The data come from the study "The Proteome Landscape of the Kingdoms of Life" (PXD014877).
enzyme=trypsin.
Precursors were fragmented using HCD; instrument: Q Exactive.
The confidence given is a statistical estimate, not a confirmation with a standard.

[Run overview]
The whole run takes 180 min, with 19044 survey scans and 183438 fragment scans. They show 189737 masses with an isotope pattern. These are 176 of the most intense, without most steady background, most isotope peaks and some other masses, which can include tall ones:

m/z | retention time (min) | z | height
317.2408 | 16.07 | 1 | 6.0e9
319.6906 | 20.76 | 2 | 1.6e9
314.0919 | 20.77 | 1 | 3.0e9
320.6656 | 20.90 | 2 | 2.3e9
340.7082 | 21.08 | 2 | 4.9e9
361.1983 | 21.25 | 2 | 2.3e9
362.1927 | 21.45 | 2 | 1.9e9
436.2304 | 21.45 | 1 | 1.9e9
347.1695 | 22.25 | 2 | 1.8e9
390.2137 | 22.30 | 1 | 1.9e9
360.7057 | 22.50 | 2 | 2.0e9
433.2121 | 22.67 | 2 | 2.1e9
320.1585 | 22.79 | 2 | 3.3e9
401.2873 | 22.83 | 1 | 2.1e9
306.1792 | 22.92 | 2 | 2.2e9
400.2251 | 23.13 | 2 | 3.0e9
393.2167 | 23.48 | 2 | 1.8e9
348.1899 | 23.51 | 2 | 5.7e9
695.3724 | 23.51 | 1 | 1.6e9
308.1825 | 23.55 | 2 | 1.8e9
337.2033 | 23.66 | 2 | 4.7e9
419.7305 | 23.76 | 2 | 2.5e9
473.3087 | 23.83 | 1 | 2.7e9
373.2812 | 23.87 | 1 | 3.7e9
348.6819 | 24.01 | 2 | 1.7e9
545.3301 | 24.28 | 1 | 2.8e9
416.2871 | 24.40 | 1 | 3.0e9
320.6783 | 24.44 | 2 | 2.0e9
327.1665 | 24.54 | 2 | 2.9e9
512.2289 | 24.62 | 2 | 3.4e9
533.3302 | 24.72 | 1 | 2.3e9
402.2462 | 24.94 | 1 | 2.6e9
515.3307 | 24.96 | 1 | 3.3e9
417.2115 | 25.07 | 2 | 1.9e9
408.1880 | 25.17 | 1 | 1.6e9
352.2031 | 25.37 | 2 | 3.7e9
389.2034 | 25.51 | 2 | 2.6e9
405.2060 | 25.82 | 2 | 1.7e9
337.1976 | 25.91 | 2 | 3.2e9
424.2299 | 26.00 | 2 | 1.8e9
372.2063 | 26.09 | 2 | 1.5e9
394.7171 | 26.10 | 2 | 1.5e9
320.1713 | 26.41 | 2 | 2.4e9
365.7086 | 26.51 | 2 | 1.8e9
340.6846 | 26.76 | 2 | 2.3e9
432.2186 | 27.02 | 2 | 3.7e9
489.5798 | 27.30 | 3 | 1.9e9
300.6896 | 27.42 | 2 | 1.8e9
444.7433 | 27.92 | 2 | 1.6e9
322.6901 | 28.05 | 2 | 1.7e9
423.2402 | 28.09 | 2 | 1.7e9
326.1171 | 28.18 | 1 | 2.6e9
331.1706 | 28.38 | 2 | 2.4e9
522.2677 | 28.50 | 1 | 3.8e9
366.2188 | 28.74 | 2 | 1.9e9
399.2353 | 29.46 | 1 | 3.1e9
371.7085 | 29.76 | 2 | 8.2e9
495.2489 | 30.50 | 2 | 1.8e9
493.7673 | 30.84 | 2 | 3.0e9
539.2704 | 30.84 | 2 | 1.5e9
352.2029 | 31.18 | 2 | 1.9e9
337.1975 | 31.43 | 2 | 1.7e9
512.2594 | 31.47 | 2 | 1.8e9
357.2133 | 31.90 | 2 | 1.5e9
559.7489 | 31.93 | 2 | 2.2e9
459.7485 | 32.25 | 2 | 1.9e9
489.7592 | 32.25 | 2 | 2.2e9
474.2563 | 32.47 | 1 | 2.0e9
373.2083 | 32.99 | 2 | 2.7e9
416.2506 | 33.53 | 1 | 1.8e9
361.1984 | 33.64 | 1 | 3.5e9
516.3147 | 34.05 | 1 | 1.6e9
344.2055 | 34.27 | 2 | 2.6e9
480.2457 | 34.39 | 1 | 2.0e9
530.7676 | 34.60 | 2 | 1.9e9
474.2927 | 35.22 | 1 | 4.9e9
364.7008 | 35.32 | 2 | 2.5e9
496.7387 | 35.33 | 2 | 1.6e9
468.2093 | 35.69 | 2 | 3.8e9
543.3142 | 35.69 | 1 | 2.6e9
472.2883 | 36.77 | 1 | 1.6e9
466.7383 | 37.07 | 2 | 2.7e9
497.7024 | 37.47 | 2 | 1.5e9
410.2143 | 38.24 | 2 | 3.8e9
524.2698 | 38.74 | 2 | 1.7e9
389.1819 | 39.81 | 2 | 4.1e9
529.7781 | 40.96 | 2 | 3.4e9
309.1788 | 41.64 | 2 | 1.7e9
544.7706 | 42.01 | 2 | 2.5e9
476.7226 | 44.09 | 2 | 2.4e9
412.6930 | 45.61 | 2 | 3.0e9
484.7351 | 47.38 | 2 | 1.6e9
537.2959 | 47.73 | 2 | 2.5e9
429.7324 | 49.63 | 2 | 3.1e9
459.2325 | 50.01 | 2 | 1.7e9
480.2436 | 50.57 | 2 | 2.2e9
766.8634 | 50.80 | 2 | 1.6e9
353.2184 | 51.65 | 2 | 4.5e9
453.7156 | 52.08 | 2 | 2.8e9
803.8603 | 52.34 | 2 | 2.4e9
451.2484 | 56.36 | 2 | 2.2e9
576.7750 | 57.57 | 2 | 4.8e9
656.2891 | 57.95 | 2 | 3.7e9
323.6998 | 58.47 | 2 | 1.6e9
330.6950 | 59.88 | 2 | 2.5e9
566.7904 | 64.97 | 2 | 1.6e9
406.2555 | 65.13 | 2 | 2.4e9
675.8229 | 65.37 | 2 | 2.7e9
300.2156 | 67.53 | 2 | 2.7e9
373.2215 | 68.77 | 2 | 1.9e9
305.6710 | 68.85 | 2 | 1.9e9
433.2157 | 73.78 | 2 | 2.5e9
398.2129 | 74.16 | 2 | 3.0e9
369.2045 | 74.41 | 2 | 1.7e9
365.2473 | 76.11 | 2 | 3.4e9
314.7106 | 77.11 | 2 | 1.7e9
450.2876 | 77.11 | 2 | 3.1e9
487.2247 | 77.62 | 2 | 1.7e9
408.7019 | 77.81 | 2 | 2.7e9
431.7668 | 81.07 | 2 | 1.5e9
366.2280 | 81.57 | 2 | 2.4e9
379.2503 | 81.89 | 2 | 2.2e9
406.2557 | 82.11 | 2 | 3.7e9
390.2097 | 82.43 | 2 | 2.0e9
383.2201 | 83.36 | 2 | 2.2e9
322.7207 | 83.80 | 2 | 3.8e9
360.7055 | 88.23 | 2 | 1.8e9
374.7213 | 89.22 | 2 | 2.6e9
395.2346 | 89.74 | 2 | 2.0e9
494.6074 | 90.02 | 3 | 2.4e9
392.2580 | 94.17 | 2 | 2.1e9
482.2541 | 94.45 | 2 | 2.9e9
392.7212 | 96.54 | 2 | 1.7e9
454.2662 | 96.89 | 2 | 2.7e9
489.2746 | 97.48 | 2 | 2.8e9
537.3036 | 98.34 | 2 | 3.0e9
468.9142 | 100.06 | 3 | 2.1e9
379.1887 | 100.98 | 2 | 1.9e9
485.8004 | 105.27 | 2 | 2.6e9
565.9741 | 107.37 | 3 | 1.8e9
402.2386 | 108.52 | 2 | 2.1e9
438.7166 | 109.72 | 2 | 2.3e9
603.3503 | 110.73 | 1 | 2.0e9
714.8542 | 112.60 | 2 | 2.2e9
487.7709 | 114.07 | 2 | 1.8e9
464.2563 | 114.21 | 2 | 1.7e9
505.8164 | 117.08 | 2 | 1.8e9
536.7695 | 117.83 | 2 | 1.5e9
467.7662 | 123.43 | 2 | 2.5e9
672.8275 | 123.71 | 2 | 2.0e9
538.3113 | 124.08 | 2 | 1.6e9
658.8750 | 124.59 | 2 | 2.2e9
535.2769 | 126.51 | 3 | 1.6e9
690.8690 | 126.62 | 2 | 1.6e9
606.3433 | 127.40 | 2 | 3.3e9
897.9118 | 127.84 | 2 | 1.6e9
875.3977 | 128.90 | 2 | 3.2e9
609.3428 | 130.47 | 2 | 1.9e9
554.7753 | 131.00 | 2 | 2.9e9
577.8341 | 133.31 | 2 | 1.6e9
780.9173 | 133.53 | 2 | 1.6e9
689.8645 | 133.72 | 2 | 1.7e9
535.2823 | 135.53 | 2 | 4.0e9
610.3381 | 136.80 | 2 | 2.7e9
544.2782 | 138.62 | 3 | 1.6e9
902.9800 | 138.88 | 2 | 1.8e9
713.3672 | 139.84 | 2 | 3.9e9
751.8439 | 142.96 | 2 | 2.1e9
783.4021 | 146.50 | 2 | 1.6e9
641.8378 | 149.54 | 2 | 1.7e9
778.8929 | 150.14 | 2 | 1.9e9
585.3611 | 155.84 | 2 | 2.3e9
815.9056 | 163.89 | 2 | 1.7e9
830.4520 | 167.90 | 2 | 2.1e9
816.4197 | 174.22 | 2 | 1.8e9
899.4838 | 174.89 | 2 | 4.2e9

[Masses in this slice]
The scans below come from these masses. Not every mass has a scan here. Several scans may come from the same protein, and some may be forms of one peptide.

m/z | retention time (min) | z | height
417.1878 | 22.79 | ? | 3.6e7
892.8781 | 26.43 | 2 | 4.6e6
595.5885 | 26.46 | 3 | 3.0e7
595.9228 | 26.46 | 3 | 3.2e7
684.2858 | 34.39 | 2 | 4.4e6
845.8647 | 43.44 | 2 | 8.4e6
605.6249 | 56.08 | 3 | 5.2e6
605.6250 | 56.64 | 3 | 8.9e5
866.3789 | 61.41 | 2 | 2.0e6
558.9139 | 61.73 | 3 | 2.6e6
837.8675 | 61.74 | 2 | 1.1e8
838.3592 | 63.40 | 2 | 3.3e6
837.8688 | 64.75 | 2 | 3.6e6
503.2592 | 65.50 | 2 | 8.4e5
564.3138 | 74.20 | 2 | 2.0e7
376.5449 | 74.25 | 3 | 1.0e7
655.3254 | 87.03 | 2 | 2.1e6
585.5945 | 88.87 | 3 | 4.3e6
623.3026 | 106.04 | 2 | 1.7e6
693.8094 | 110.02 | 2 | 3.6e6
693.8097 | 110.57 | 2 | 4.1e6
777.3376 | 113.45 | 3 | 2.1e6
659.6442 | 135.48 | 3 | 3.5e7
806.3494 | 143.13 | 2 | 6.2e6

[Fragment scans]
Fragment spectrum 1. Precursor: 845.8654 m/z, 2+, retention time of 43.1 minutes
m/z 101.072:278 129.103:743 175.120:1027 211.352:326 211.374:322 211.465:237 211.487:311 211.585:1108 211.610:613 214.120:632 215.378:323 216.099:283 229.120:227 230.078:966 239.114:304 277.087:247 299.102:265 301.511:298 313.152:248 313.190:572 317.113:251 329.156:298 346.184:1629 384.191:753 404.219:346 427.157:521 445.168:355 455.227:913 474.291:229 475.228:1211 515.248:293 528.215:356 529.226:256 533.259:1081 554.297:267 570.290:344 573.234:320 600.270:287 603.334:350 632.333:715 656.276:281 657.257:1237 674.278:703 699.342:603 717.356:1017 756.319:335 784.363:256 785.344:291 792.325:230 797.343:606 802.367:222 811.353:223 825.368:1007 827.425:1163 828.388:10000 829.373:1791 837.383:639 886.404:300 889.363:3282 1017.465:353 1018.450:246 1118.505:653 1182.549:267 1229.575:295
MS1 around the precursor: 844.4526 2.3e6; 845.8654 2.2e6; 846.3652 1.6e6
Call: DNSQQTKPPGEM(+15.99)EVD
ID confidence: 99%
Protein: Heat shock 70 kDa protein 4L (RCJMB04_15d24, Q5F3J8)
Peak annotations:
889.363 y8+
1017.465 y9+
1118.505 y10+
230.078 b2+
317.113 b3+
445.168 b4+
573.234 b5+
674.278 b6+
802.367 b7+
1182.549 b11+
825.368 y8-CH4SO+
299.102 b3-H2O+
427.157 b4-H2O+
656.276 b6-H2O+
657.257 b6-NH3+
784.363 b7-H2O+
785.344 b7-NH3+
528.215 internal-PPGEM(+15.99)
101.072 Imm-Q

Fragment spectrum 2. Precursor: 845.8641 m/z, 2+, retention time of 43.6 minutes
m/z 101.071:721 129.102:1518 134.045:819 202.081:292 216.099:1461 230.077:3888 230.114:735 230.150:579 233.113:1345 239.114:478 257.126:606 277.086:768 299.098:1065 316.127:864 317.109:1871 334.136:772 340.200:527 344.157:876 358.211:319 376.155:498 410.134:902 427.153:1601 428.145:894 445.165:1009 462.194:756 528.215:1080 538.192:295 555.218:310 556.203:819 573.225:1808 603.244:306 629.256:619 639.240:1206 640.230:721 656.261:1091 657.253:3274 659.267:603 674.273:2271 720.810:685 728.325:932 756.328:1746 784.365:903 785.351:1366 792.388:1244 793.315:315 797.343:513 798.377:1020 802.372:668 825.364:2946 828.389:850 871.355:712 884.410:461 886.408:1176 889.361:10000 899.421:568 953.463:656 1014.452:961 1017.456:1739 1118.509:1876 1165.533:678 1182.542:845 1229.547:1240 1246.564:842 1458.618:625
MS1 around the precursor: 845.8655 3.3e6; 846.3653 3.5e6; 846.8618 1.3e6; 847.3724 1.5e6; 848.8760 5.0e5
The same precursor as scan 1. Shared peaks include scan 1's b4+, b5+, b6+, b7+, b11+, y8+, y9+ and y10+.
Call: DNSQQTKPPGEM(+15.99)EVD
ID confidence: 99%
Protein: Heat shock 70 kDa protein 4L (RCJMB04_15d24, Q5F3J8)
Peak annotations:
134.045 y1+
233.113 y2+
889.361 y8+
1017.456 y9+
1118.509 y10+
1246.564 y11+
230.077 b2+
317.109 b3+
445.165 b4+
573.225 b5+
674.273 b6+
802.372 b7+
899.421 b8+
1182.542 b11+
1458.618 b13+
825.364 y8-CH4SO+
871.355 y8-H2O+
953.463 y9-CH4SO+
1229.547 y11-NH3+
299.098 b3-H2O+
427.153 b4-H2O+
428.145 b4-NH3+
555.218 b5-H2O+
556.203 b5-NH3+
656.261 b6-H2O+
657.253 b6-NH3+
784.365 b7-H2O+
720.810 b13-H2O++
202.081 a2+
216.099 internal-SQ
230.114 internal-QT
230.150 internal-TK
257.126 internal-QQ
277.086 internal-EM(+15.99)
340.200 internal-QTK-H2O
344.157 internal-SQQ
358.211 internal-QTK
376.155 internal-M(+15.99)EV
528.215 internal-PPGEM(+15.99)
659.267 internal-PGEM(+15.99)EV
101.071 Imm-Q

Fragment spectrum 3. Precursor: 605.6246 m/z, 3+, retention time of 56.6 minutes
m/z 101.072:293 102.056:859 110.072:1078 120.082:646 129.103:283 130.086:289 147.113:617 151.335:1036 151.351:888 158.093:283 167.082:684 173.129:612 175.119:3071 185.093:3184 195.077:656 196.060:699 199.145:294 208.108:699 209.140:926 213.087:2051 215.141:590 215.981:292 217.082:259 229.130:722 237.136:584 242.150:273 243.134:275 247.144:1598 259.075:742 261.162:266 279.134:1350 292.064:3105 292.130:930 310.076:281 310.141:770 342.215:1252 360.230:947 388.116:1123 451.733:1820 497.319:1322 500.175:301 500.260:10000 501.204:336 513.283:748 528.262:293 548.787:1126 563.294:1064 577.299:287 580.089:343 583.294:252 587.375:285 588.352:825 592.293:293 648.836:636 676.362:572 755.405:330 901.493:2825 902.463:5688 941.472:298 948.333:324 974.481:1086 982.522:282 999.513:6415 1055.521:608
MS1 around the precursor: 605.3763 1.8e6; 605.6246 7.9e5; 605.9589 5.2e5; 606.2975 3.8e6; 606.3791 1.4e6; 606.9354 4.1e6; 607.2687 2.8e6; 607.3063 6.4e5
Call: EM(+15.99)ELIQNGEEEPPRK
ID confidence: 90%
Protein: Target of EGR1 protein 1 (TOE1, F1N9P8)
Peak annotations:
147.113 y1+
497.319 y4+
755.405 y6+
941.472 y8+
1055.521 y9+
528.262 y9++
592.293 y10++
648.836 y11++
129.103 y1-H2O+
130.086 y1-NH3+
583.294 y10-H2O++
213.087 b2-CH4SO+
259.075 b2-H2O+
388.116 b3-H2O+
501.204 b4-H2O+
102.056 a1+
101.072 Imm-Q

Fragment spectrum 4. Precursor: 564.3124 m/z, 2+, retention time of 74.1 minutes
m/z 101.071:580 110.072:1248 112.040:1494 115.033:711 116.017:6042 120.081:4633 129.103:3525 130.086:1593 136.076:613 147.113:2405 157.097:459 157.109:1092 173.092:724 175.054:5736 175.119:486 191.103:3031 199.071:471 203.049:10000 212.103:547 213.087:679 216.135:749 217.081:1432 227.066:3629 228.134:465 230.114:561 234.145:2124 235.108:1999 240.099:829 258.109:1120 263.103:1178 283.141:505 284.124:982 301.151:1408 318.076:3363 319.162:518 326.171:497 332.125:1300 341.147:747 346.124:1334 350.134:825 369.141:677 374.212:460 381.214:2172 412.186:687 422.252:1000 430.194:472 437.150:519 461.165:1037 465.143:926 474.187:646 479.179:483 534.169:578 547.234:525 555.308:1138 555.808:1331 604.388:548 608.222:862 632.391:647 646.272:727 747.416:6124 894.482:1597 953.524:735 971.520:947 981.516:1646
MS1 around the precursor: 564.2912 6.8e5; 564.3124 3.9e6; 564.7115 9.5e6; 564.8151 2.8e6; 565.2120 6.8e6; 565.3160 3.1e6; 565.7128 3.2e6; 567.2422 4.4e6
Call: RPPAPIDFSK
ID confidence: 99%
Protein: LRP chaperone MESD (mesd, Q5ZKK4)
Peak annotations:
147.113 y1+
234.145 y2+
381.214 y3+
971.520 y9+
422.252 b4+
632.391 b6+
747.416 b7+
374.212 b7++
894.482 b8+
981.516 b9+
129.103 y1-H2O+
130.086 y1-NH3+
216.135 y2-H2O+
953.524 a9+
555.308 precursor-H2O++
326.171 internal-PID
332.125 internal-DFS-H2O
350.134 internal-DFS
120.081 Imm-F
555.808 precursor-H2O++ isotope

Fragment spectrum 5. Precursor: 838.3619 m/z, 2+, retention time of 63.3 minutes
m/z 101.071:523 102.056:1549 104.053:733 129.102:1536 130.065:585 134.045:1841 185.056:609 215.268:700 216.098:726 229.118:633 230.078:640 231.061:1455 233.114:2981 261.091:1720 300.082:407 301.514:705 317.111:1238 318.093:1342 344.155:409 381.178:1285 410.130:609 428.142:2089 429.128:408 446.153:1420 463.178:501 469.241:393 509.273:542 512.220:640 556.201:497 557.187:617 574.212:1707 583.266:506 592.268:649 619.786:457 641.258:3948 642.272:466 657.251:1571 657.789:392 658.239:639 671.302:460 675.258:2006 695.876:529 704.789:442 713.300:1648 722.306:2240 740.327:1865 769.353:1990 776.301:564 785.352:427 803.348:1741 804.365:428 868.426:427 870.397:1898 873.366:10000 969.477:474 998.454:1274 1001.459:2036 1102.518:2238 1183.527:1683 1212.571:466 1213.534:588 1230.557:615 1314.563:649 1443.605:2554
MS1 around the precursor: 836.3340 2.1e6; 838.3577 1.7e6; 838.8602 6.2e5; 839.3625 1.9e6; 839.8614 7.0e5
Against scan 2, the neutral mass is about 15.00 Da lighter. The peaks in common include scan 2's y1+ and y2+. Shifted by that mass: that scan's b13+ to 1443.605.
Call: DN(+0.98)SQQTKPPGEMEVD
ID confidence: 95%
Protein: Heat shock 70 kDa protein 4L (RCJMB04_15d24, Q5F3J8)
Peak annotations:
134.045 y1+
233.114 y2+
873.366 y8+
1001.459 y9+
1102.518 y10+
1230.557 y11+
231.061 b2+
318.093 b3+
446.153 b4+
574.212 b5+
675.258 b6+
803.348 b7+
1183.527 b11+
592.268 b11++
1314.563 b12+
657.789 b12++
1443.605 b13+
722.306 b13++
1212.571 y11-H2O+
1213.534 y11-NH3+
671.302 y12-NH3++
300.082 b3-H2O+
428.142 b4-H2O+
429.128 b4-NH3+
556.201 b5-H2O+
557.187 b5-NH3+
657.251 b6-H2O+
658.239 b6-NH3+
785.352 b7-H2O+
583.266 b11-H2O++
713.300 b13-H2O++
216.098 internal-SQ
229.118 internal-EV
261.091 internal-EM
344.155 internal-SQQ
381.178 internal-PPGE
512.220 internal-PPGEM
641.258 internal-PPGEME
101.071 Imm-Q
102.056 Imm-E
104.053 Imm-M

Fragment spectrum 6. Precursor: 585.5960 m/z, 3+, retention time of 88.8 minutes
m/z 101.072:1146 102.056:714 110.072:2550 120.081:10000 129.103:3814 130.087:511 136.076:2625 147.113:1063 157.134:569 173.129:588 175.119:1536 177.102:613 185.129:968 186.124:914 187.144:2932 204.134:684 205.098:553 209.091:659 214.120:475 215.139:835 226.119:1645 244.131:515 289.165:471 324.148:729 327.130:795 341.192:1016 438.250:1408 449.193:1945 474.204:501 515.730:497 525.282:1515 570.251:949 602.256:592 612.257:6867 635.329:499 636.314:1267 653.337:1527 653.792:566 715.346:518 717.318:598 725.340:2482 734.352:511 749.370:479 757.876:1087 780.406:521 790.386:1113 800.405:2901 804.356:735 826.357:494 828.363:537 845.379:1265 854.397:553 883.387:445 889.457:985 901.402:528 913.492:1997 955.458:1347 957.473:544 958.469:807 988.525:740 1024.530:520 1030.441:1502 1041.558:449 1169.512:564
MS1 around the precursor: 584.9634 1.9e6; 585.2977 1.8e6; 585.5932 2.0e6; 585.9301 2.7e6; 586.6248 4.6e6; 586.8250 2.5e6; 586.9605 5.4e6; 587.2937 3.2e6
Call: FGPFHSNNEIYC(+57.02)NR
ID confidence: 99%
Protein: Kelch domain-containing protein 3 (KLHDC3, Q9BQ90, Homo sapiens)
Peak annotations:
175.119 y1+
289.165 y2+
449.193 y3+
612.257 y4+
725.340 y5+
854.397 y6+
1169.512 y9+
804.356 y13++
205.098 b2+
901.402 b8+
1030.441 b9+
515.730 b9++
653.792 b11++
883.387 b8-H2O+
177.102 a2+
102.056 Imm-E
110.072 Imm-H
120.081 Imm-F
136.076 Imm-Y

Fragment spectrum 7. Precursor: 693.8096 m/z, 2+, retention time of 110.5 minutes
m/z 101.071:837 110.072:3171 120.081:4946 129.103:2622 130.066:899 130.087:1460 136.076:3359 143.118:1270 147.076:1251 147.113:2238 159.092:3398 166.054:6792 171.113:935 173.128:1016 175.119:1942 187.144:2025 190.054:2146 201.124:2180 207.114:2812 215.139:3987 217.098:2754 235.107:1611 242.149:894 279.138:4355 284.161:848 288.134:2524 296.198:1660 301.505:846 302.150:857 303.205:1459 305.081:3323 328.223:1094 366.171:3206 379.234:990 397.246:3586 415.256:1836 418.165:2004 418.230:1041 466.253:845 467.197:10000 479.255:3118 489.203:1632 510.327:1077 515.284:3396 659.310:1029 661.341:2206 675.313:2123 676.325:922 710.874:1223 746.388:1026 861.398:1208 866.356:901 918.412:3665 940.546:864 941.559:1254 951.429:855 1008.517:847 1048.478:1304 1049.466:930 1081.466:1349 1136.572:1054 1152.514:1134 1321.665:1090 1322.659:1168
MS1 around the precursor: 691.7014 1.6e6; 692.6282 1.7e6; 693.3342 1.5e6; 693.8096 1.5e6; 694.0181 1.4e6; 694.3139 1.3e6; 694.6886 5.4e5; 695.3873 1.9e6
Call: FSAYGWC(+57.02)PN(+0.98)GVK
ID confidence: 99%
Protein: Target of EGR1 protein 1 (TOE1, F1N9P8)
Peak annotations:
147.113 y1+
303.205 y3+
418.230 y4+
515.284 y5+
675.313 y6+
861.398 y7+
918.412 y8+
1081.466 y9+
1152.514 y10+
235.107 b2+
129.103 y1-H2O+
130.087 y1-NH3+
217.098 b2-H2O+
288.134 b3-H2O+
207.114 a2+
120.081 Imm-F
136.076 Imm-Y
159.092 Imm-W

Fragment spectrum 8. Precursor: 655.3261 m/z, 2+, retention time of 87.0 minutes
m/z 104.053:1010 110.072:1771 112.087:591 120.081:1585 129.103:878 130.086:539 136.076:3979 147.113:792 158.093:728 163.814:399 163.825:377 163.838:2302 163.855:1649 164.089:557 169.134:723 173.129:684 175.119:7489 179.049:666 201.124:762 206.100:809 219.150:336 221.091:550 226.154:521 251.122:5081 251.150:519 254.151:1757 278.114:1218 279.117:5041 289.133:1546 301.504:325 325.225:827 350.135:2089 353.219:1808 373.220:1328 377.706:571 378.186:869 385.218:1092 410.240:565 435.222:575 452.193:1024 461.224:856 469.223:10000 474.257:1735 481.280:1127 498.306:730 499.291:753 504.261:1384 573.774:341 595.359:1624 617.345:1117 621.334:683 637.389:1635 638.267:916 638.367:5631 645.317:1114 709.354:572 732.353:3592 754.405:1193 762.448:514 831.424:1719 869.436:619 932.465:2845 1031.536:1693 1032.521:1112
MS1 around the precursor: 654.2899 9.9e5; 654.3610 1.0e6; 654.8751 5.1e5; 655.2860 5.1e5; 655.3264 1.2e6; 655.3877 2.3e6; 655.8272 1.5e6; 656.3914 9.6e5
Call: MFVTVSGNPTEK
ID confidence: 99%
Protein: LRP chaperone MESD (mesd, Q5ZKK4)
Peak annotations:
147.113 y1+
474.257 y4+
645.317 y6+
732.353 y7+
831.424 y8+
932.465 y9+
1031.536 y10+
279.117 b2+
378.186 b3+
129.103 y1-H2O+
130.086 y1-NH3+
461.224 b4-H2O+
251.122 a2+
104.053 Imm-M
120.081 Imm-F

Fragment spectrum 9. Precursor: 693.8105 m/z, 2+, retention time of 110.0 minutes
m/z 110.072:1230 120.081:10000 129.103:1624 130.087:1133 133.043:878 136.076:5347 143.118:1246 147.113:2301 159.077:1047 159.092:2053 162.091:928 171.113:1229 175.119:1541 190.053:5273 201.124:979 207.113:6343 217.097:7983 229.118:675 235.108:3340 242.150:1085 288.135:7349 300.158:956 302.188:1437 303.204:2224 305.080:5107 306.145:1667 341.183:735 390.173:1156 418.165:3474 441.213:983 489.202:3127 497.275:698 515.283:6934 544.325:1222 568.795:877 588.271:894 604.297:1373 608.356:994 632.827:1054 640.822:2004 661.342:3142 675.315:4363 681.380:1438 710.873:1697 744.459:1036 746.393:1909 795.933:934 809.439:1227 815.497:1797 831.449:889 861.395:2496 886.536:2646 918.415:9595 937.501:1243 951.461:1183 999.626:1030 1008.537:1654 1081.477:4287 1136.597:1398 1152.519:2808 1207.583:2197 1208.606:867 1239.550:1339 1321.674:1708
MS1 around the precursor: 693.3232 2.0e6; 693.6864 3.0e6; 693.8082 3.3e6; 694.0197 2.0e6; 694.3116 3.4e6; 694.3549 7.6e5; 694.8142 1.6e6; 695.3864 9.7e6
Same precursor as scan 7. Shared peaks include scan 7's y1+, y3+, y5+, y6+, y7+, y8+, y9+ and y10+.
Call: FSAYGWC(+57.02)PN(+0.98)GVK
ID confidence: 98%
Protein: Target of EGR1 protein 1 (TOE1, F1N9P8)
Peak annotations:
147.113 y1+
303.204 y3+
515.283 y5+
675.315 y6+
861.395 y7+
918.415 y8+
1081.477 y9+
1152.519 y10+
1239.550 y11+
235.108 b2+
306.145 b3+
129.103 y1-H2O+
130.087 y1-NH3+
217.097 b2-H2O+
288.135 b3-H2O+
207.113 a2+
159.077 internal-SA
120.081 Imm-F
133.043 Imm-C(cam)
136.076 Imm-Y
159.092 Imm-W

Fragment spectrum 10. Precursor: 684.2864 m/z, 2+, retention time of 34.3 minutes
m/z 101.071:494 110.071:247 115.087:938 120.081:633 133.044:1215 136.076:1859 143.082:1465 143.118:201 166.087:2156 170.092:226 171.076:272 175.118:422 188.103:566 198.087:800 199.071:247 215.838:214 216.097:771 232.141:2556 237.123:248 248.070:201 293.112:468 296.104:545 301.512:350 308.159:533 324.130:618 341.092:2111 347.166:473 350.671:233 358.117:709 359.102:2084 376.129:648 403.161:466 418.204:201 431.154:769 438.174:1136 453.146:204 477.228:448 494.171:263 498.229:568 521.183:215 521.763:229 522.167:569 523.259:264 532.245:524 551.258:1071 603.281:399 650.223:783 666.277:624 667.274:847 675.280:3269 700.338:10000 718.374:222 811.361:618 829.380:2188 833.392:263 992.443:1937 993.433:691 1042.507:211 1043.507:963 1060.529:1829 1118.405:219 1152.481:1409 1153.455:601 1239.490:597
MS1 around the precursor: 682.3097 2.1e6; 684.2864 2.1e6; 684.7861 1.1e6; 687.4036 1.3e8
Call: QSC(+57.02)YEPANADGR
ID confidence: 99%
Protein: Target of EGR1 protein 1 (TOE1, F1N9P8)
Peak annotations:
175.118 y1+
232.141 y2+
347.166 y3+
418.204 y4+
532.245 y5+
603.281 y6+
700.338 y7+
350.671 y7++
829.380 y8+
992.443 y9+
1152.481 y10+
1239.490 y11+
216.097 b2+
376.129 b3+
811.361 y8-H2O+
198.087 b2-H2O+
199.071 b2-NH3+
358.117 b3-H2O+
359.102 b3-NH3+
521.183 b4-H2O+
522.167 b4-NH3+
650.223 b5-H2O+
1118.405 b10-H2O+
101.071 a1+
188.103 a2+
675.280 precursor-H2O++
248.070 internal-SC(+57.02)
293.112 internal-YE
453.146 internal-C(+57.02)YE
133.044 Imm-C(cam)
136.076 Imm-Y

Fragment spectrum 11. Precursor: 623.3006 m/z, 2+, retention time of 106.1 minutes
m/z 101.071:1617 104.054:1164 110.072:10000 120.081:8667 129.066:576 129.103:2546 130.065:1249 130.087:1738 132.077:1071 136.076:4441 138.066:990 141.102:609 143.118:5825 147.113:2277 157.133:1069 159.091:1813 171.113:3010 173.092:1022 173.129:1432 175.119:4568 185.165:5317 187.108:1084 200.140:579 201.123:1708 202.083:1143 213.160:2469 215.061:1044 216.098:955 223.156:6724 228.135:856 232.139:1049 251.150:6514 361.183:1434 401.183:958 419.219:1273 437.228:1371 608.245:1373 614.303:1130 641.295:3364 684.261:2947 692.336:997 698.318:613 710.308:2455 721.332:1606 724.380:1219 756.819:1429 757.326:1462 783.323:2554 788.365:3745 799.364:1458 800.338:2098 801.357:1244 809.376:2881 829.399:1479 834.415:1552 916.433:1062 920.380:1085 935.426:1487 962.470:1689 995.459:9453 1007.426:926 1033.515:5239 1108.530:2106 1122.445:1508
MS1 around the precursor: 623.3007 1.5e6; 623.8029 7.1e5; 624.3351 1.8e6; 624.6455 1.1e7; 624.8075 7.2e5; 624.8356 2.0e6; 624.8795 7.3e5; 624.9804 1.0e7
Call: HLWVSFDEGR
ID confidence: 90%
Protein: VPS10 domain-containing receptor SorCS1 (SORCS3, A0A8V0ZBW7)
Peak annotations:
175.119 y1+
232.139 y2+
361.183 y3+
710.308 y6+
809.376 y7+
995.459 y8+
1108.530 y9+
251.150 b2+
437.228 b3+
419.219 b3-H2O+
223.156 a2+
614.303 precursor-H2O++
187.108 internal-VS
110.072 Imm-H
120.081 Imm-F
159.091 Imm-W

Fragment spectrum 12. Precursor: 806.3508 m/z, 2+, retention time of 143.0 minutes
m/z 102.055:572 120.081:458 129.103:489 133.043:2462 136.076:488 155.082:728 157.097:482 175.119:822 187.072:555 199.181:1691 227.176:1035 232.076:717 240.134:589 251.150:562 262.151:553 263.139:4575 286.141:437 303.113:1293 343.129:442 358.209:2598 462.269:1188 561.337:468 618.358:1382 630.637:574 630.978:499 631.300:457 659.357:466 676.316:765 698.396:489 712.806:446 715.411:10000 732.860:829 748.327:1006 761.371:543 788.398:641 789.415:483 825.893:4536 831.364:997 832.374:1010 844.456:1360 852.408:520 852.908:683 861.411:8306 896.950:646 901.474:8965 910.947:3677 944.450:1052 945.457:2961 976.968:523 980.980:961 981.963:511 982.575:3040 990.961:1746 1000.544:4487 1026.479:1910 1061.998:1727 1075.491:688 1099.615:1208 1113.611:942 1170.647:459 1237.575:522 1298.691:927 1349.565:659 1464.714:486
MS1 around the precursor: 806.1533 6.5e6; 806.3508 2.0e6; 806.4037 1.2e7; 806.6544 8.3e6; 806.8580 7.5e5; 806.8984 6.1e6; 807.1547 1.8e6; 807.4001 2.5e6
Call: LHNSYTDIMC(+57.02)NPF
ID confidence: 75%
Protein: Trafficking protein particle complex subunit 2-like protein (TRAPPC2L, A0A8V0XUM7), if the peptide is right
Peak annotations:
263.139 y2+
251.150 b2+
831.364 b7+
944.450 b8+
1075.491 b9+
1349.565 b11+
120.081 Imm-F
133.043 Imm-C(cam)
136.076 Imm-Y
832.374 b7+ isotope

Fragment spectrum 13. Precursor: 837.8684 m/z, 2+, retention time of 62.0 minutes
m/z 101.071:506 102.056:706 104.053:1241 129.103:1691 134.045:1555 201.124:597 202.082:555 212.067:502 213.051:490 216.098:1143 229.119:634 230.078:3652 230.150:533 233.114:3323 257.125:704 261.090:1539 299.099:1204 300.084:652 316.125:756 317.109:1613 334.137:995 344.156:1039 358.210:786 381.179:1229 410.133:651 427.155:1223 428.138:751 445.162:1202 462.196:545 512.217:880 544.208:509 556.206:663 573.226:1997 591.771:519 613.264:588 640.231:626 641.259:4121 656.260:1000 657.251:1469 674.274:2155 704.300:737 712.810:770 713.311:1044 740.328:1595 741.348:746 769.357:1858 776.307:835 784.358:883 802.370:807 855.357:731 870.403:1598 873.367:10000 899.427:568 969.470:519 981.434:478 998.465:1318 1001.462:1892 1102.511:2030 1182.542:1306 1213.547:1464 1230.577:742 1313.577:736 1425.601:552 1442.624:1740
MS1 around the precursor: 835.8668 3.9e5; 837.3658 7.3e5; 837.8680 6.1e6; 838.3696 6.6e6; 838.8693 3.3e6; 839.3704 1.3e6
Compared with scan 5, the neutral mass is about 0.99 Da lighter. The peaks in common include scan 5's y1+, y2+, y8+, y9+, y10+ and y11+. Shifted by that mass: scan 5's b2+ to 230.078, b3+ to 317.109, b4+ to 445.162, b5+ to 573.226, b6+ to 674.274.
Call: DNSQQTKPPGEMEVD
ID confidence: 99%
Protein: Heat shock 70 kDa protein 4L (RCJMB04_15d24, Q5F3J8)
Peak annotations:
134.045 y1+
233.114 y2+
776.307 y7+
873.367 y8+
1001.462 y9+
1102.511 y10+
1230.577 y11+
230.078 b2+
317.109 b3+
445.162 b4+
573.226 b5+
674.274 b6+
802.370 b7+
899.427 b8+
1182.542 b11+
591.771 b11++
1313.577 b12+
1442.624 b13+
855.357 y8-H2O+
1213.547 y11-NH3+
212.067 b2-H2O+
213.051 b2-NH3+
299.099 b3-H2O+
300.084 b3-NH3+
427.155 b4-H2O+
428.138 b4-NH3+
556.206 b5-NH3+
656.260 b6-H2O+
657.251 b6-NH3+
784.358 b7-H2O+
1425.601 b13-NH3+
712.810 b13-H2O++
713.311 b13-NH3++
202.082 a2+
201.124 internal-EV-CO
216.098 internal-SQ
229.119 internal-EV
230.150 internal-TK
257.125 internal-QQ
261.090 internal-EM
344.156 internal-SQQ
358.210 internal-QTK
381.179 internal-PPGE
512.217 internal-PPGEM
544.208 internal-PGEME
641.259 internal-PPGEME
101.071 Imm-Q
102.056 Imm-E
104.053 Imm-M

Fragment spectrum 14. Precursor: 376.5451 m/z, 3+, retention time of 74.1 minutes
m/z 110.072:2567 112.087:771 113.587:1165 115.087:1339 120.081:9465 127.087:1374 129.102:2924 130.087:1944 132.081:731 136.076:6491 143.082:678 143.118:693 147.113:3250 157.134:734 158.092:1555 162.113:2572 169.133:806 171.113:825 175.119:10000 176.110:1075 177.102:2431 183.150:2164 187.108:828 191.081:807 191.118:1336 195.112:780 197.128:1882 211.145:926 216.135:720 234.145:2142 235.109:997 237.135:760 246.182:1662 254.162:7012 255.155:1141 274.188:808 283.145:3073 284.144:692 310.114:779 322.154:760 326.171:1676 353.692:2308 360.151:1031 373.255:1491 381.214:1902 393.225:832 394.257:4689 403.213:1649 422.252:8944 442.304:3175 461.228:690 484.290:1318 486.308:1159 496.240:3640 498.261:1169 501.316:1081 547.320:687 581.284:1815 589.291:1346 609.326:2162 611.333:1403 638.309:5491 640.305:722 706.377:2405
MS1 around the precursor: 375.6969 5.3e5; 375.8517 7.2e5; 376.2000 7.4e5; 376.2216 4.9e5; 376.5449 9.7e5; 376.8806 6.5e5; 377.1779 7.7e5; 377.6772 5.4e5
Same neutral mass as scan 4, in a different charge state and at about the same time. Shared peaks include that scan's b4+, y1+, y2+ and y3+.
Call: RPPAPIDFSK
ID confidence: 99%
Protein: LRP chaperone MESD (mesd, Q5ZKK4)
Peak annotations:
147.113 y1+
234.145 y2+
381.214 y3+
496.240 y4+
609.326 y5+
706.377 y6+
353.692 y6++
254.162 b2+
176.110 b3++
422.252 b4+
129.102 y1-H2O+
130.087 y1-NH3+
216.135 y2-H2O+
237.135 b2-NH3+
394.257 a4+
326.171 internal-PID
112.087 Imm-R-NH3
120.081 Imm-F

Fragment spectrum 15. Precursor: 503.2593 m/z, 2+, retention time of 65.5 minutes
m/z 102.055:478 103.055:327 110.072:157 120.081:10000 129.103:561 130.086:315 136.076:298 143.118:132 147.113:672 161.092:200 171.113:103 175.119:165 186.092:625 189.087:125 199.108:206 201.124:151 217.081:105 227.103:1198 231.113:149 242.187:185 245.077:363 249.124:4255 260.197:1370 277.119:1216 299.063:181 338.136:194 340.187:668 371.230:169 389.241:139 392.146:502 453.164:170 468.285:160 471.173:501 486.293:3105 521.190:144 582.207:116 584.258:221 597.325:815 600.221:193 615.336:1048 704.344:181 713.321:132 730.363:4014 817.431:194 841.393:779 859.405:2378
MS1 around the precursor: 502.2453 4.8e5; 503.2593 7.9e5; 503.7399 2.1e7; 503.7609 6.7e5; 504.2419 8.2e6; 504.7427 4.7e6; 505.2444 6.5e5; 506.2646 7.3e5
Call: TSAEDILEK
ID confidence: 50%
Alternatives: TSLLAEEDK - 5%
Different peptides fit this precursor.
Peak annotations (top candidate):
147.113 y1+
389.241 y3+
817.431 y7+
189.087 b2+
730.363 b7+
859.405 b8+
129.103 y1-H2O+
130.086 y1-NH3+
371.230 y3-H2O+
841.393 b8-H2O+
161.092 a2+
102.055 Imm-E

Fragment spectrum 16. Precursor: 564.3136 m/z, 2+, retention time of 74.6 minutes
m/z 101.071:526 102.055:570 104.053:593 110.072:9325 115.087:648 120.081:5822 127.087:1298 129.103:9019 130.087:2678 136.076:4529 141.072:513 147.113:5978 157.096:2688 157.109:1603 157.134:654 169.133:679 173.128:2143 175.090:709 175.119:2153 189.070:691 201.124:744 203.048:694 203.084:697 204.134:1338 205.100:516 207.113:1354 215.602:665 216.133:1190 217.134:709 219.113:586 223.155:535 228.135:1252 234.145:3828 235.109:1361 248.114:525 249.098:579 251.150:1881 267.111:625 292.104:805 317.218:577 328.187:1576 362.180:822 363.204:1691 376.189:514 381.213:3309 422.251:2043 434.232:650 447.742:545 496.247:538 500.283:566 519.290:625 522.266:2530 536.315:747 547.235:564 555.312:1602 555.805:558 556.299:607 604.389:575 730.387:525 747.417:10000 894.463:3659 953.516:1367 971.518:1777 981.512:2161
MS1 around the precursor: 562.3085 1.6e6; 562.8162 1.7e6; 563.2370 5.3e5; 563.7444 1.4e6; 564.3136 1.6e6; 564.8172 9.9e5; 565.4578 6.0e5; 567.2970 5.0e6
Same neutral mass as scan 14, at another charge and at about the same time. The peaks in common include scan 14's b4+, y1+, y2+ and y3+.
Call: RPPAPIDFSK
ID confidence: 99%
Protein: LRP chaperone MESD (mesd, Q5ZKK4)
Peak annotations:
147.113 y1+
234.145 y2+
381.213 y3+
971.518 y9+
422.251 b4+
747.417 b7+
447.742 b8++
981.512 b9+
129.103 y1-H2O+
130.087 y1-NH3+
216.133 y2-H2O+
363.204 y3-H2O+
953.516 y9-H2O+
251.150 b5-H2O++
730.387 b7-NH3+
555.312 precursor-H2O++
555.805 precursor-NH3++
207.113 internal-FS-CO
235.109 internal-FS
376.189 internal-IDF
120.081 Imm-F

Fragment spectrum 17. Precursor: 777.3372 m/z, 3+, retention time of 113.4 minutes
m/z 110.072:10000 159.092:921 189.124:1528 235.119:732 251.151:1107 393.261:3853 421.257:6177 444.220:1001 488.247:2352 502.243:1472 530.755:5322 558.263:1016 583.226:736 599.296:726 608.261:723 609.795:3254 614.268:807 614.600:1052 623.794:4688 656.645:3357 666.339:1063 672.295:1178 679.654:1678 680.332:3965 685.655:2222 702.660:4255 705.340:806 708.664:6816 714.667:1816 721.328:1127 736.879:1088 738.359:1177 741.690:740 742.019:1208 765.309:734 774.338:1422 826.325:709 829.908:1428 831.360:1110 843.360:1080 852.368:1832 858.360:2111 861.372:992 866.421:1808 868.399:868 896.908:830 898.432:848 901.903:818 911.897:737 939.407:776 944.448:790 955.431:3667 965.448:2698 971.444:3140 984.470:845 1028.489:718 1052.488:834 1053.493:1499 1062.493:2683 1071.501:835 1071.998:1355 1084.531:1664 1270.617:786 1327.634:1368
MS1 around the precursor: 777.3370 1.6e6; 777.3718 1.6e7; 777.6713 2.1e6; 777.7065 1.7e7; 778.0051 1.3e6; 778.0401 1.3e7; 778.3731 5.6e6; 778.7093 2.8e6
Call: LHNSYTDIM(+15.99)C(+57.02)NPFYNPGDR
ID confidence: 99%
Protein: Trafficking protein particle complex subunit 2-like protein (TRAPPC2L, A0A8V0XUM7)
Peak annotations:
444.220 y4+
558.263 y5+
721.328 y6+
868.399 y7+
965.448 y8+
858.360 y14++
251.151 b2+
831.360 b7+
944.448 b8+
110.072 Imm-H

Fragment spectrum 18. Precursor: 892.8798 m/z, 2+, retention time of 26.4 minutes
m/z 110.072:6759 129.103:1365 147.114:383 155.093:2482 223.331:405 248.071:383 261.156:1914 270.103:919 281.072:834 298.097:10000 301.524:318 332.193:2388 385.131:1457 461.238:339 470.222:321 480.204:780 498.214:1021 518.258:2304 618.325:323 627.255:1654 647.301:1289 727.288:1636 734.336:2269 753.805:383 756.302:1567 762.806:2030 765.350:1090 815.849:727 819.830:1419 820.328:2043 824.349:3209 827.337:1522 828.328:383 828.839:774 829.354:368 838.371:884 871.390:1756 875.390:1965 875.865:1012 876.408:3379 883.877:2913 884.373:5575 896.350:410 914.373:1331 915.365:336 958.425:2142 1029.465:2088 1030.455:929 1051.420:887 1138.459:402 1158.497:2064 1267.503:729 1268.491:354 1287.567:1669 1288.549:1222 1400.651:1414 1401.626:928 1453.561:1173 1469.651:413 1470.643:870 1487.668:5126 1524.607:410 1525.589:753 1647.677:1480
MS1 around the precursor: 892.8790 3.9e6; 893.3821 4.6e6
Call: HC(+57.02)SLEEASHSEGEANK
ID confidence: 99%
Protein: Target of EGR1 protein 1 (TOE1, F1N9P8)
Peak annotations:
147.114 y1+
261.156 y2+
332.193 y3+
461.238 y4+
518.258 y5+
647.301 y6+
734.336 y7+
871.390 y8+
958.425 y9+
1029.465 y10+
1158.497 y11+
1400.651 y13+
1487.668 y14+
1647.677 y15+
824.349 y15++
298.097 b2+
385.131 b3+
498.214 b4+
627.255 b5+
756.302 b6+
827.337 b7+
914.373 b8+
1051.420 b9+
1138.459 b10+
1267.503 b11+
1453.561 b13+
727.288 b13++
1524.607 b14+
762.806 b14++
819.830 b15++
129.103 y1-H2O+
1469.651 y14-H2O+
1470.643 y14-NH3+
815.849 y15-NH3++
480.204 b4-H2O+
896.350 b8-H2O+
753.805 b14-H2O++
270.103 a2+
470.222 a4+
883.877 precursor-H2O++
884.373 precursor-NH3++
248.071 internal-C(+57.02)S
110.072 Imm-H
820.328 b15++ isotope

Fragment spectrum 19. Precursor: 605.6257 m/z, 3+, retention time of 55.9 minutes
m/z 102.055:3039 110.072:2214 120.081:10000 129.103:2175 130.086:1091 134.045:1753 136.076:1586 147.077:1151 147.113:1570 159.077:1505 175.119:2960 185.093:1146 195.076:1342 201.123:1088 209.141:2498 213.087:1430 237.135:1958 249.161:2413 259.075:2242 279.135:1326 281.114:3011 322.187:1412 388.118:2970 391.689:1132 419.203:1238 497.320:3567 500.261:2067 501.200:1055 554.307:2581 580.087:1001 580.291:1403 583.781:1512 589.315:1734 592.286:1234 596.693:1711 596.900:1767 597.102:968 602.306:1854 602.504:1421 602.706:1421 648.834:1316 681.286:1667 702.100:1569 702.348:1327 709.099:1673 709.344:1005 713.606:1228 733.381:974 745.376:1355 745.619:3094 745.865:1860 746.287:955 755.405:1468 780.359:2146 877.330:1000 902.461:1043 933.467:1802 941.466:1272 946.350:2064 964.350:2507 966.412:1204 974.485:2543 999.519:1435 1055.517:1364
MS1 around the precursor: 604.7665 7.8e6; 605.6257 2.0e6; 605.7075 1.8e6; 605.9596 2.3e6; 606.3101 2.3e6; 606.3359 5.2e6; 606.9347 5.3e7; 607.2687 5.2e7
The same precursor as scan 3. Recurring here: scan 3's y1+, y4+, y6+, y8+, y9+, y10++ and y11++.
Call: EM(+15.99)ELIQNGEEEPPRK
ID confidence: 98%
Protein: Target of EGR1 protein 1 (TOE1, F1N9P8)
Peak annotations:
147.113 y1+
497.320 y4+
249.161 y4++
755.405 y6+
941.466 y8+
1055.517 y9+
592.286 y10++
648.834 y11++
129.103 y1-H2O+
130.086 y1-NH3+
583.781 y10-NH3++
213.087 b2-CH4SO+
259.075 b2-H2O+
388.118 b3-H2O+
501.200 b4-H2O+
102.055 a1+

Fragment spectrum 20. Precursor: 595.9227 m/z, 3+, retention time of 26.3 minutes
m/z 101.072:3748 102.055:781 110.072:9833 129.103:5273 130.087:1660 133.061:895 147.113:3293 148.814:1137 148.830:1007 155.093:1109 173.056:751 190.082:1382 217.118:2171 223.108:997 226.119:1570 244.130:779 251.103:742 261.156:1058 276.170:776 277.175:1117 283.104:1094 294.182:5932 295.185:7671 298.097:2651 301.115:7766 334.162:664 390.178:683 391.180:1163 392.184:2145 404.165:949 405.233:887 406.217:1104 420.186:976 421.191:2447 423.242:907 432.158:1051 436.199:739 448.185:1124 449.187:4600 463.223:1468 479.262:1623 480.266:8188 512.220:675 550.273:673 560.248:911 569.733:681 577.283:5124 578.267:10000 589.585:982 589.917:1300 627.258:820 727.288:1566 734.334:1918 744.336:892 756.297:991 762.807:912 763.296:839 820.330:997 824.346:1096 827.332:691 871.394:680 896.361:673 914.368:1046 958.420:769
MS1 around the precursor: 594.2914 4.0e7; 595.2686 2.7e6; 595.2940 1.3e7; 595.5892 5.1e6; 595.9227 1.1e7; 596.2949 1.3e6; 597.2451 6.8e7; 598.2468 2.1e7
Call: HC(+57.02)SLEEASHSEGEANK as its M+1 isotope
ID confidence: 99%
Protein: Target of EGR1 protein 1 (TOE1, F1N9P8)
Peak annotations:
147.113 y1+
261.156 y2+
734.334 y7+
871.394 y8+
436.199 y8++
958.420 y9+
744.336 y14++
824.346 y15++
298.097 b2+
627.258 b5+
756.297 b6+
827.332 b7+
914.368 b8+
569.733 b10++
727.288 b13++
762.807 b14++
129.103 y1-H2O+
130.087 y1-NH3+
244.130 y2-NH3+
896.361 b8-H2O+
589.585 precursor-H2O+++
589.917 precursor-NH3+++
102.055 Imm-E
110.072 Imm-H

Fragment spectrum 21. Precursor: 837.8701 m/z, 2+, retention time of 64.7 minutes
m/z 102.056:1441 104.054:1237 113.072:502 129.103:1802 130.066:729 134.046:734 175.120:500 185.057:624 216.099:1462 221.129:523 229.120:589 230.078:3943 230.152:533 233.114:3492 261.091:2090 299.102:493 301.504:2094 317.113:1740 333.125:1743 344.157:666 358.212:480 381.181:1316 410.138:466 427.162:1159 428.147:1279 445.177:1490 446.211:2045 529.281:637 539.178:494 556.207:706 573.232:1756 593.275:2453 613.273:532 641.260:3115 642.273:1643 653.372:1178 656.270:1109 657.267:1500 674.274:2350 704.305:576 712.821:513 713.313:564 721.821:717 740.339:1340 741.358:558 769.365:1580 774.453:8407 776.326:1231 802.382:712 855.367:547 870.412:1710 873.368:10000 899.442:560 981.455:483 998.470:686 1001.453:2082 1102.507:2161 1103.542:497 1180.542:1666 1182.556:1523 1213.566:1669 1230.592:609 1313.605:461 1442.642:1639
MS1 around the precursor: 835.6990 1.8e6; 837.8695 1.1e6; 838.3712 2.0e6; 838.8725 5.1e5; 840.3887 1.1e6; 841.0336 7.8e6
The same precursor as scan 13, but 3 min later. Shared peaks include scan 13's b12+, b13+, y1+, y2+, y8+, y9+, y10+ and y11+.
Call: DNSQQTKPPGEMEVD
ID confidence: 99%
Protein: Heat shock 70 kDa protein 4L (RCJMB04_15d24, Q5F3J8)
Peak annotations:
134.046 y1+
233.114 y2+
776.326 y7+
873.368 y8+
1001.453 y9+
1102.507 y10+
1230.592 y11+
230.078 b2+
317.113 b3+
445.177 b4+
573.232 b5+
674.274 b6+
802.382 b7+
899.442 b8+
1182.556 b11+
1313.605 b12+
1442.642 b13+
721.821 b13++
855.367 y8-H2O+
1213.566 y11-NH3+
299.102 b3-H2O+
427.162 b4-H2O+
428.147 b4-NH3+
556.207 b5-NH3+
656.270 b6-H2O+
657.267 b6-NH3+
712.821 b13-H2O++
713.313 b13-NH3++
216.099 internal-SQ
229.120 internal-EV
230.152 internal-TK
261.091 internal-EM
344.157 internal-SQQ
358.212 internal-QTK
381.181 internal-PPGE
102.056 Imm-E
104.054 Imm-M

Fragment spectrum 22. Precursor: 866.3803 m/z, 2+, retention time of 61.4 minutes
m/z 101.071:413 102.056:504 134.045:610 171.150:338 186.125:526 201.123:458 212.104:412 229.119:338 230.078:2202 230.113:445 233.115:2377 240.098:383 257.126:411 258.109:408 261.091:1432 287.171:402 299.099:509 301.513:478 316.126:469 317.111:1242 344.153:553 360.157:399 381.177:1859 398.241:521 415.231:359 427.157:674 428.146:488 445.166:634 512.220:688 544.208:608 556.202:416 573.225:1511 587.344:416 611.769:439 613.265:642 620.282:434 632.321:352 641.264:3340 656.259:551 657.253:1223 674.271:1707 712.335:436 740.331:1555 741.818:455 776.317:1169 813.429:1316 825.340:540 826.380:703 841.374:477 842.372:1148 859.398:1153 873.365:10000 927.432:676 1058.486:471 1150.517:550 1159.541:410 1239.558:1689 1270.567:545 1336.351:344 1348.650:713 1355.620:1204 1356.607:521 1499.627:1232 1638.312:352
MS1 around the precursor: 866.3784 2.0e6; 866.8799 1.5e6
Relative to scan 21, this peptide measures about 57.02 Da heavier. The peaks in common include scan 21's b3+, b4+, b5+, b6+, y1+, y2+, y7+ and y8+. Moved by the same mass: that scan's b7+ to 859.398, b11+ to 1239.558, y9+ to 1058.486, y10+ to 1159.541.
Call: DNSQQTK(+57.02)PPGEMEVD
ID confidence: 90%
Protein: Heat shock 70 kDa protein 4L (RCJMB04_15d24, Q5F3J8)
Peak annotations:
134.045 y1+
233.115 y2+
776.317 y7+
873.365 y8+
1058.486 y9+
1159.541 y10+
230.078 b2+
317.111 b3+
445.166 b4+
573.225 b5+
674.271 b6+
859.398 b7+
1239.558 b11+
620.282 b11++
1499.627 b13+
1270.567 y11-NH3+
299.099 b3-H2O+
427.157 b4-H2O+
428.146 b4-NH3+
556.202 b5-NH3+
656.259 b6-H2O+
657.253 b6-NH3+
841.374 b7-H2O+
842.372 b7-NH3+
611.769 b11-NH3++
741.818 b13-NH3++
201.123 internal-EV-CO
212.104 internal-QT-H2O
229.119 internal-EV
230.113 internal-QT
257.126 internal-QQ
261.091 internal-EM
287.171 internal-TK(+57.02)
360.157 internal-MEV
381.177 internal-PPGE
415.231 internal-QTK(+57.02)
512.220 internal-PPGEM
544.208 internal-PGEME
641.264 internal-PPGEME
101.071 Imm-Q
102.056 Imm-E

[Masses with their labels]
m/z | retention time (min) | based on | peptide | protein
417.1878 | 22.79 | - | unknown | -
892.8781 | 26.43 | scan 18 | HC(+57.02)SLEEASHSEGEANK | TOE1
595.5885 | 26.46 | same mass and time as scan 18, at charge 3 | HC(+57.02)SLEEASHSEGEANK | TOE1
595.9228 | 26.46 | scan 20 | HC(+57.02)SLEEASHSEGEANK as its M+1 isotope | TOE1
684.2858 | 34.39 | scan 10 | QSC(+57.02)YEPANADGR | TOE1
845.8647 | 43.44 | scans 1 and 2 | DNSQQTKPPGEM(+15.99)EVD | Heat shock 70 kDa protein 4L (Q5F3J8)
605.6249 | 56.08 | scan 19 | EM(+15.99)ELIQNGEEEPPRK | TOE1
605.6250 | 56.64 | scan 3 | EM(+15.99)ELIQNGEEEPPRK | TOE1
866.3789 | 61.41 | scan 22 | DNSQQTK(+57.02)PPGEMEVD | Heat shock 70 kDa protein 4L (Q5F3J8)
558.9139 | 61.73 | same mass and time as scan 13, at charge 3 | DNSQQTKPPGEMEVD | Heat shock 70 kDa protein 4L (Q5F3J8)
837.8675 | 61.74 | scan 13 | DNSQQTKPPGEMEVD | Heat shock 70 kDa protein 4L (Q5F3J8)
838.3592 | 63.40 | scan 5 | DN(+0.98)SQQTKPPGEMEVD | Heat shock 70 kDa protein 4L (Q5F3J8)
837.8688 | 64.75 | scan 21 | DNSQQTKPPGEMEVD | Heat shock 70 kDa protein 4L (Q5F3J8)
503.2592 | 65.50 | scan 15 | TSAEDILEK (only a guess) | -
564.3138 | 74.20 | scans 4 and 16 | RPPAPIDFSK | mesd
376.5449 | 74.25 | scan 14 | RPPAPIDFSK | mesd
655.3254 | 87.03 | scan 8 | MFVTVSGNPTEK | mesd
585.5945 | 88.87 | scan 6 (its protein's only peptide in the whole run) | FGPFHSNNEIYC(+57.02)NR | KLHDC3 (rests on one peptide)
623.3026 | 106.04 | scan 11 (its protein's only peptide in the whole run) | HLWVSFDEGR | SORCS3 (rests on one peptide)
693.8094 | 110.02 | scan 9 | FSAYGWC(+57.02)PN(+0.98)GVK | TOE1
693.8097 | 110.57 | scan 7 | FSAYGWC(+57.02)PN(+0.98)GVK | TOE1
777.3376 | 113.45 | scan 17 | LHNSYTDIM(+15.99)C(+57.02)NPFYNPGDR | TRAPPC2L
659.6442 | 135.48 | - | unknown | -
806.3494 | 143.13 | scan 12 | LHNSYTDIMC(+57.02)NPF (uncertain) | TRAPPC2L, if the peptide is right

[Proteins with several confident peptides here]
- Scans 3, 7, 9, 10, 18, 19 and 20: 4 peptides of Target of EGR1 protein 1 (TOE1, F1N9P8). These scans cover residues 257-272, 279-290 and 339-365 of its 534 residues.
- Scans 4, 8, 14 and 16: 2 peptides of LRP chaperone MESD (mesd, Q5ZKK4). These scans cover residues 70-79 and 100-111 of its 220 residues.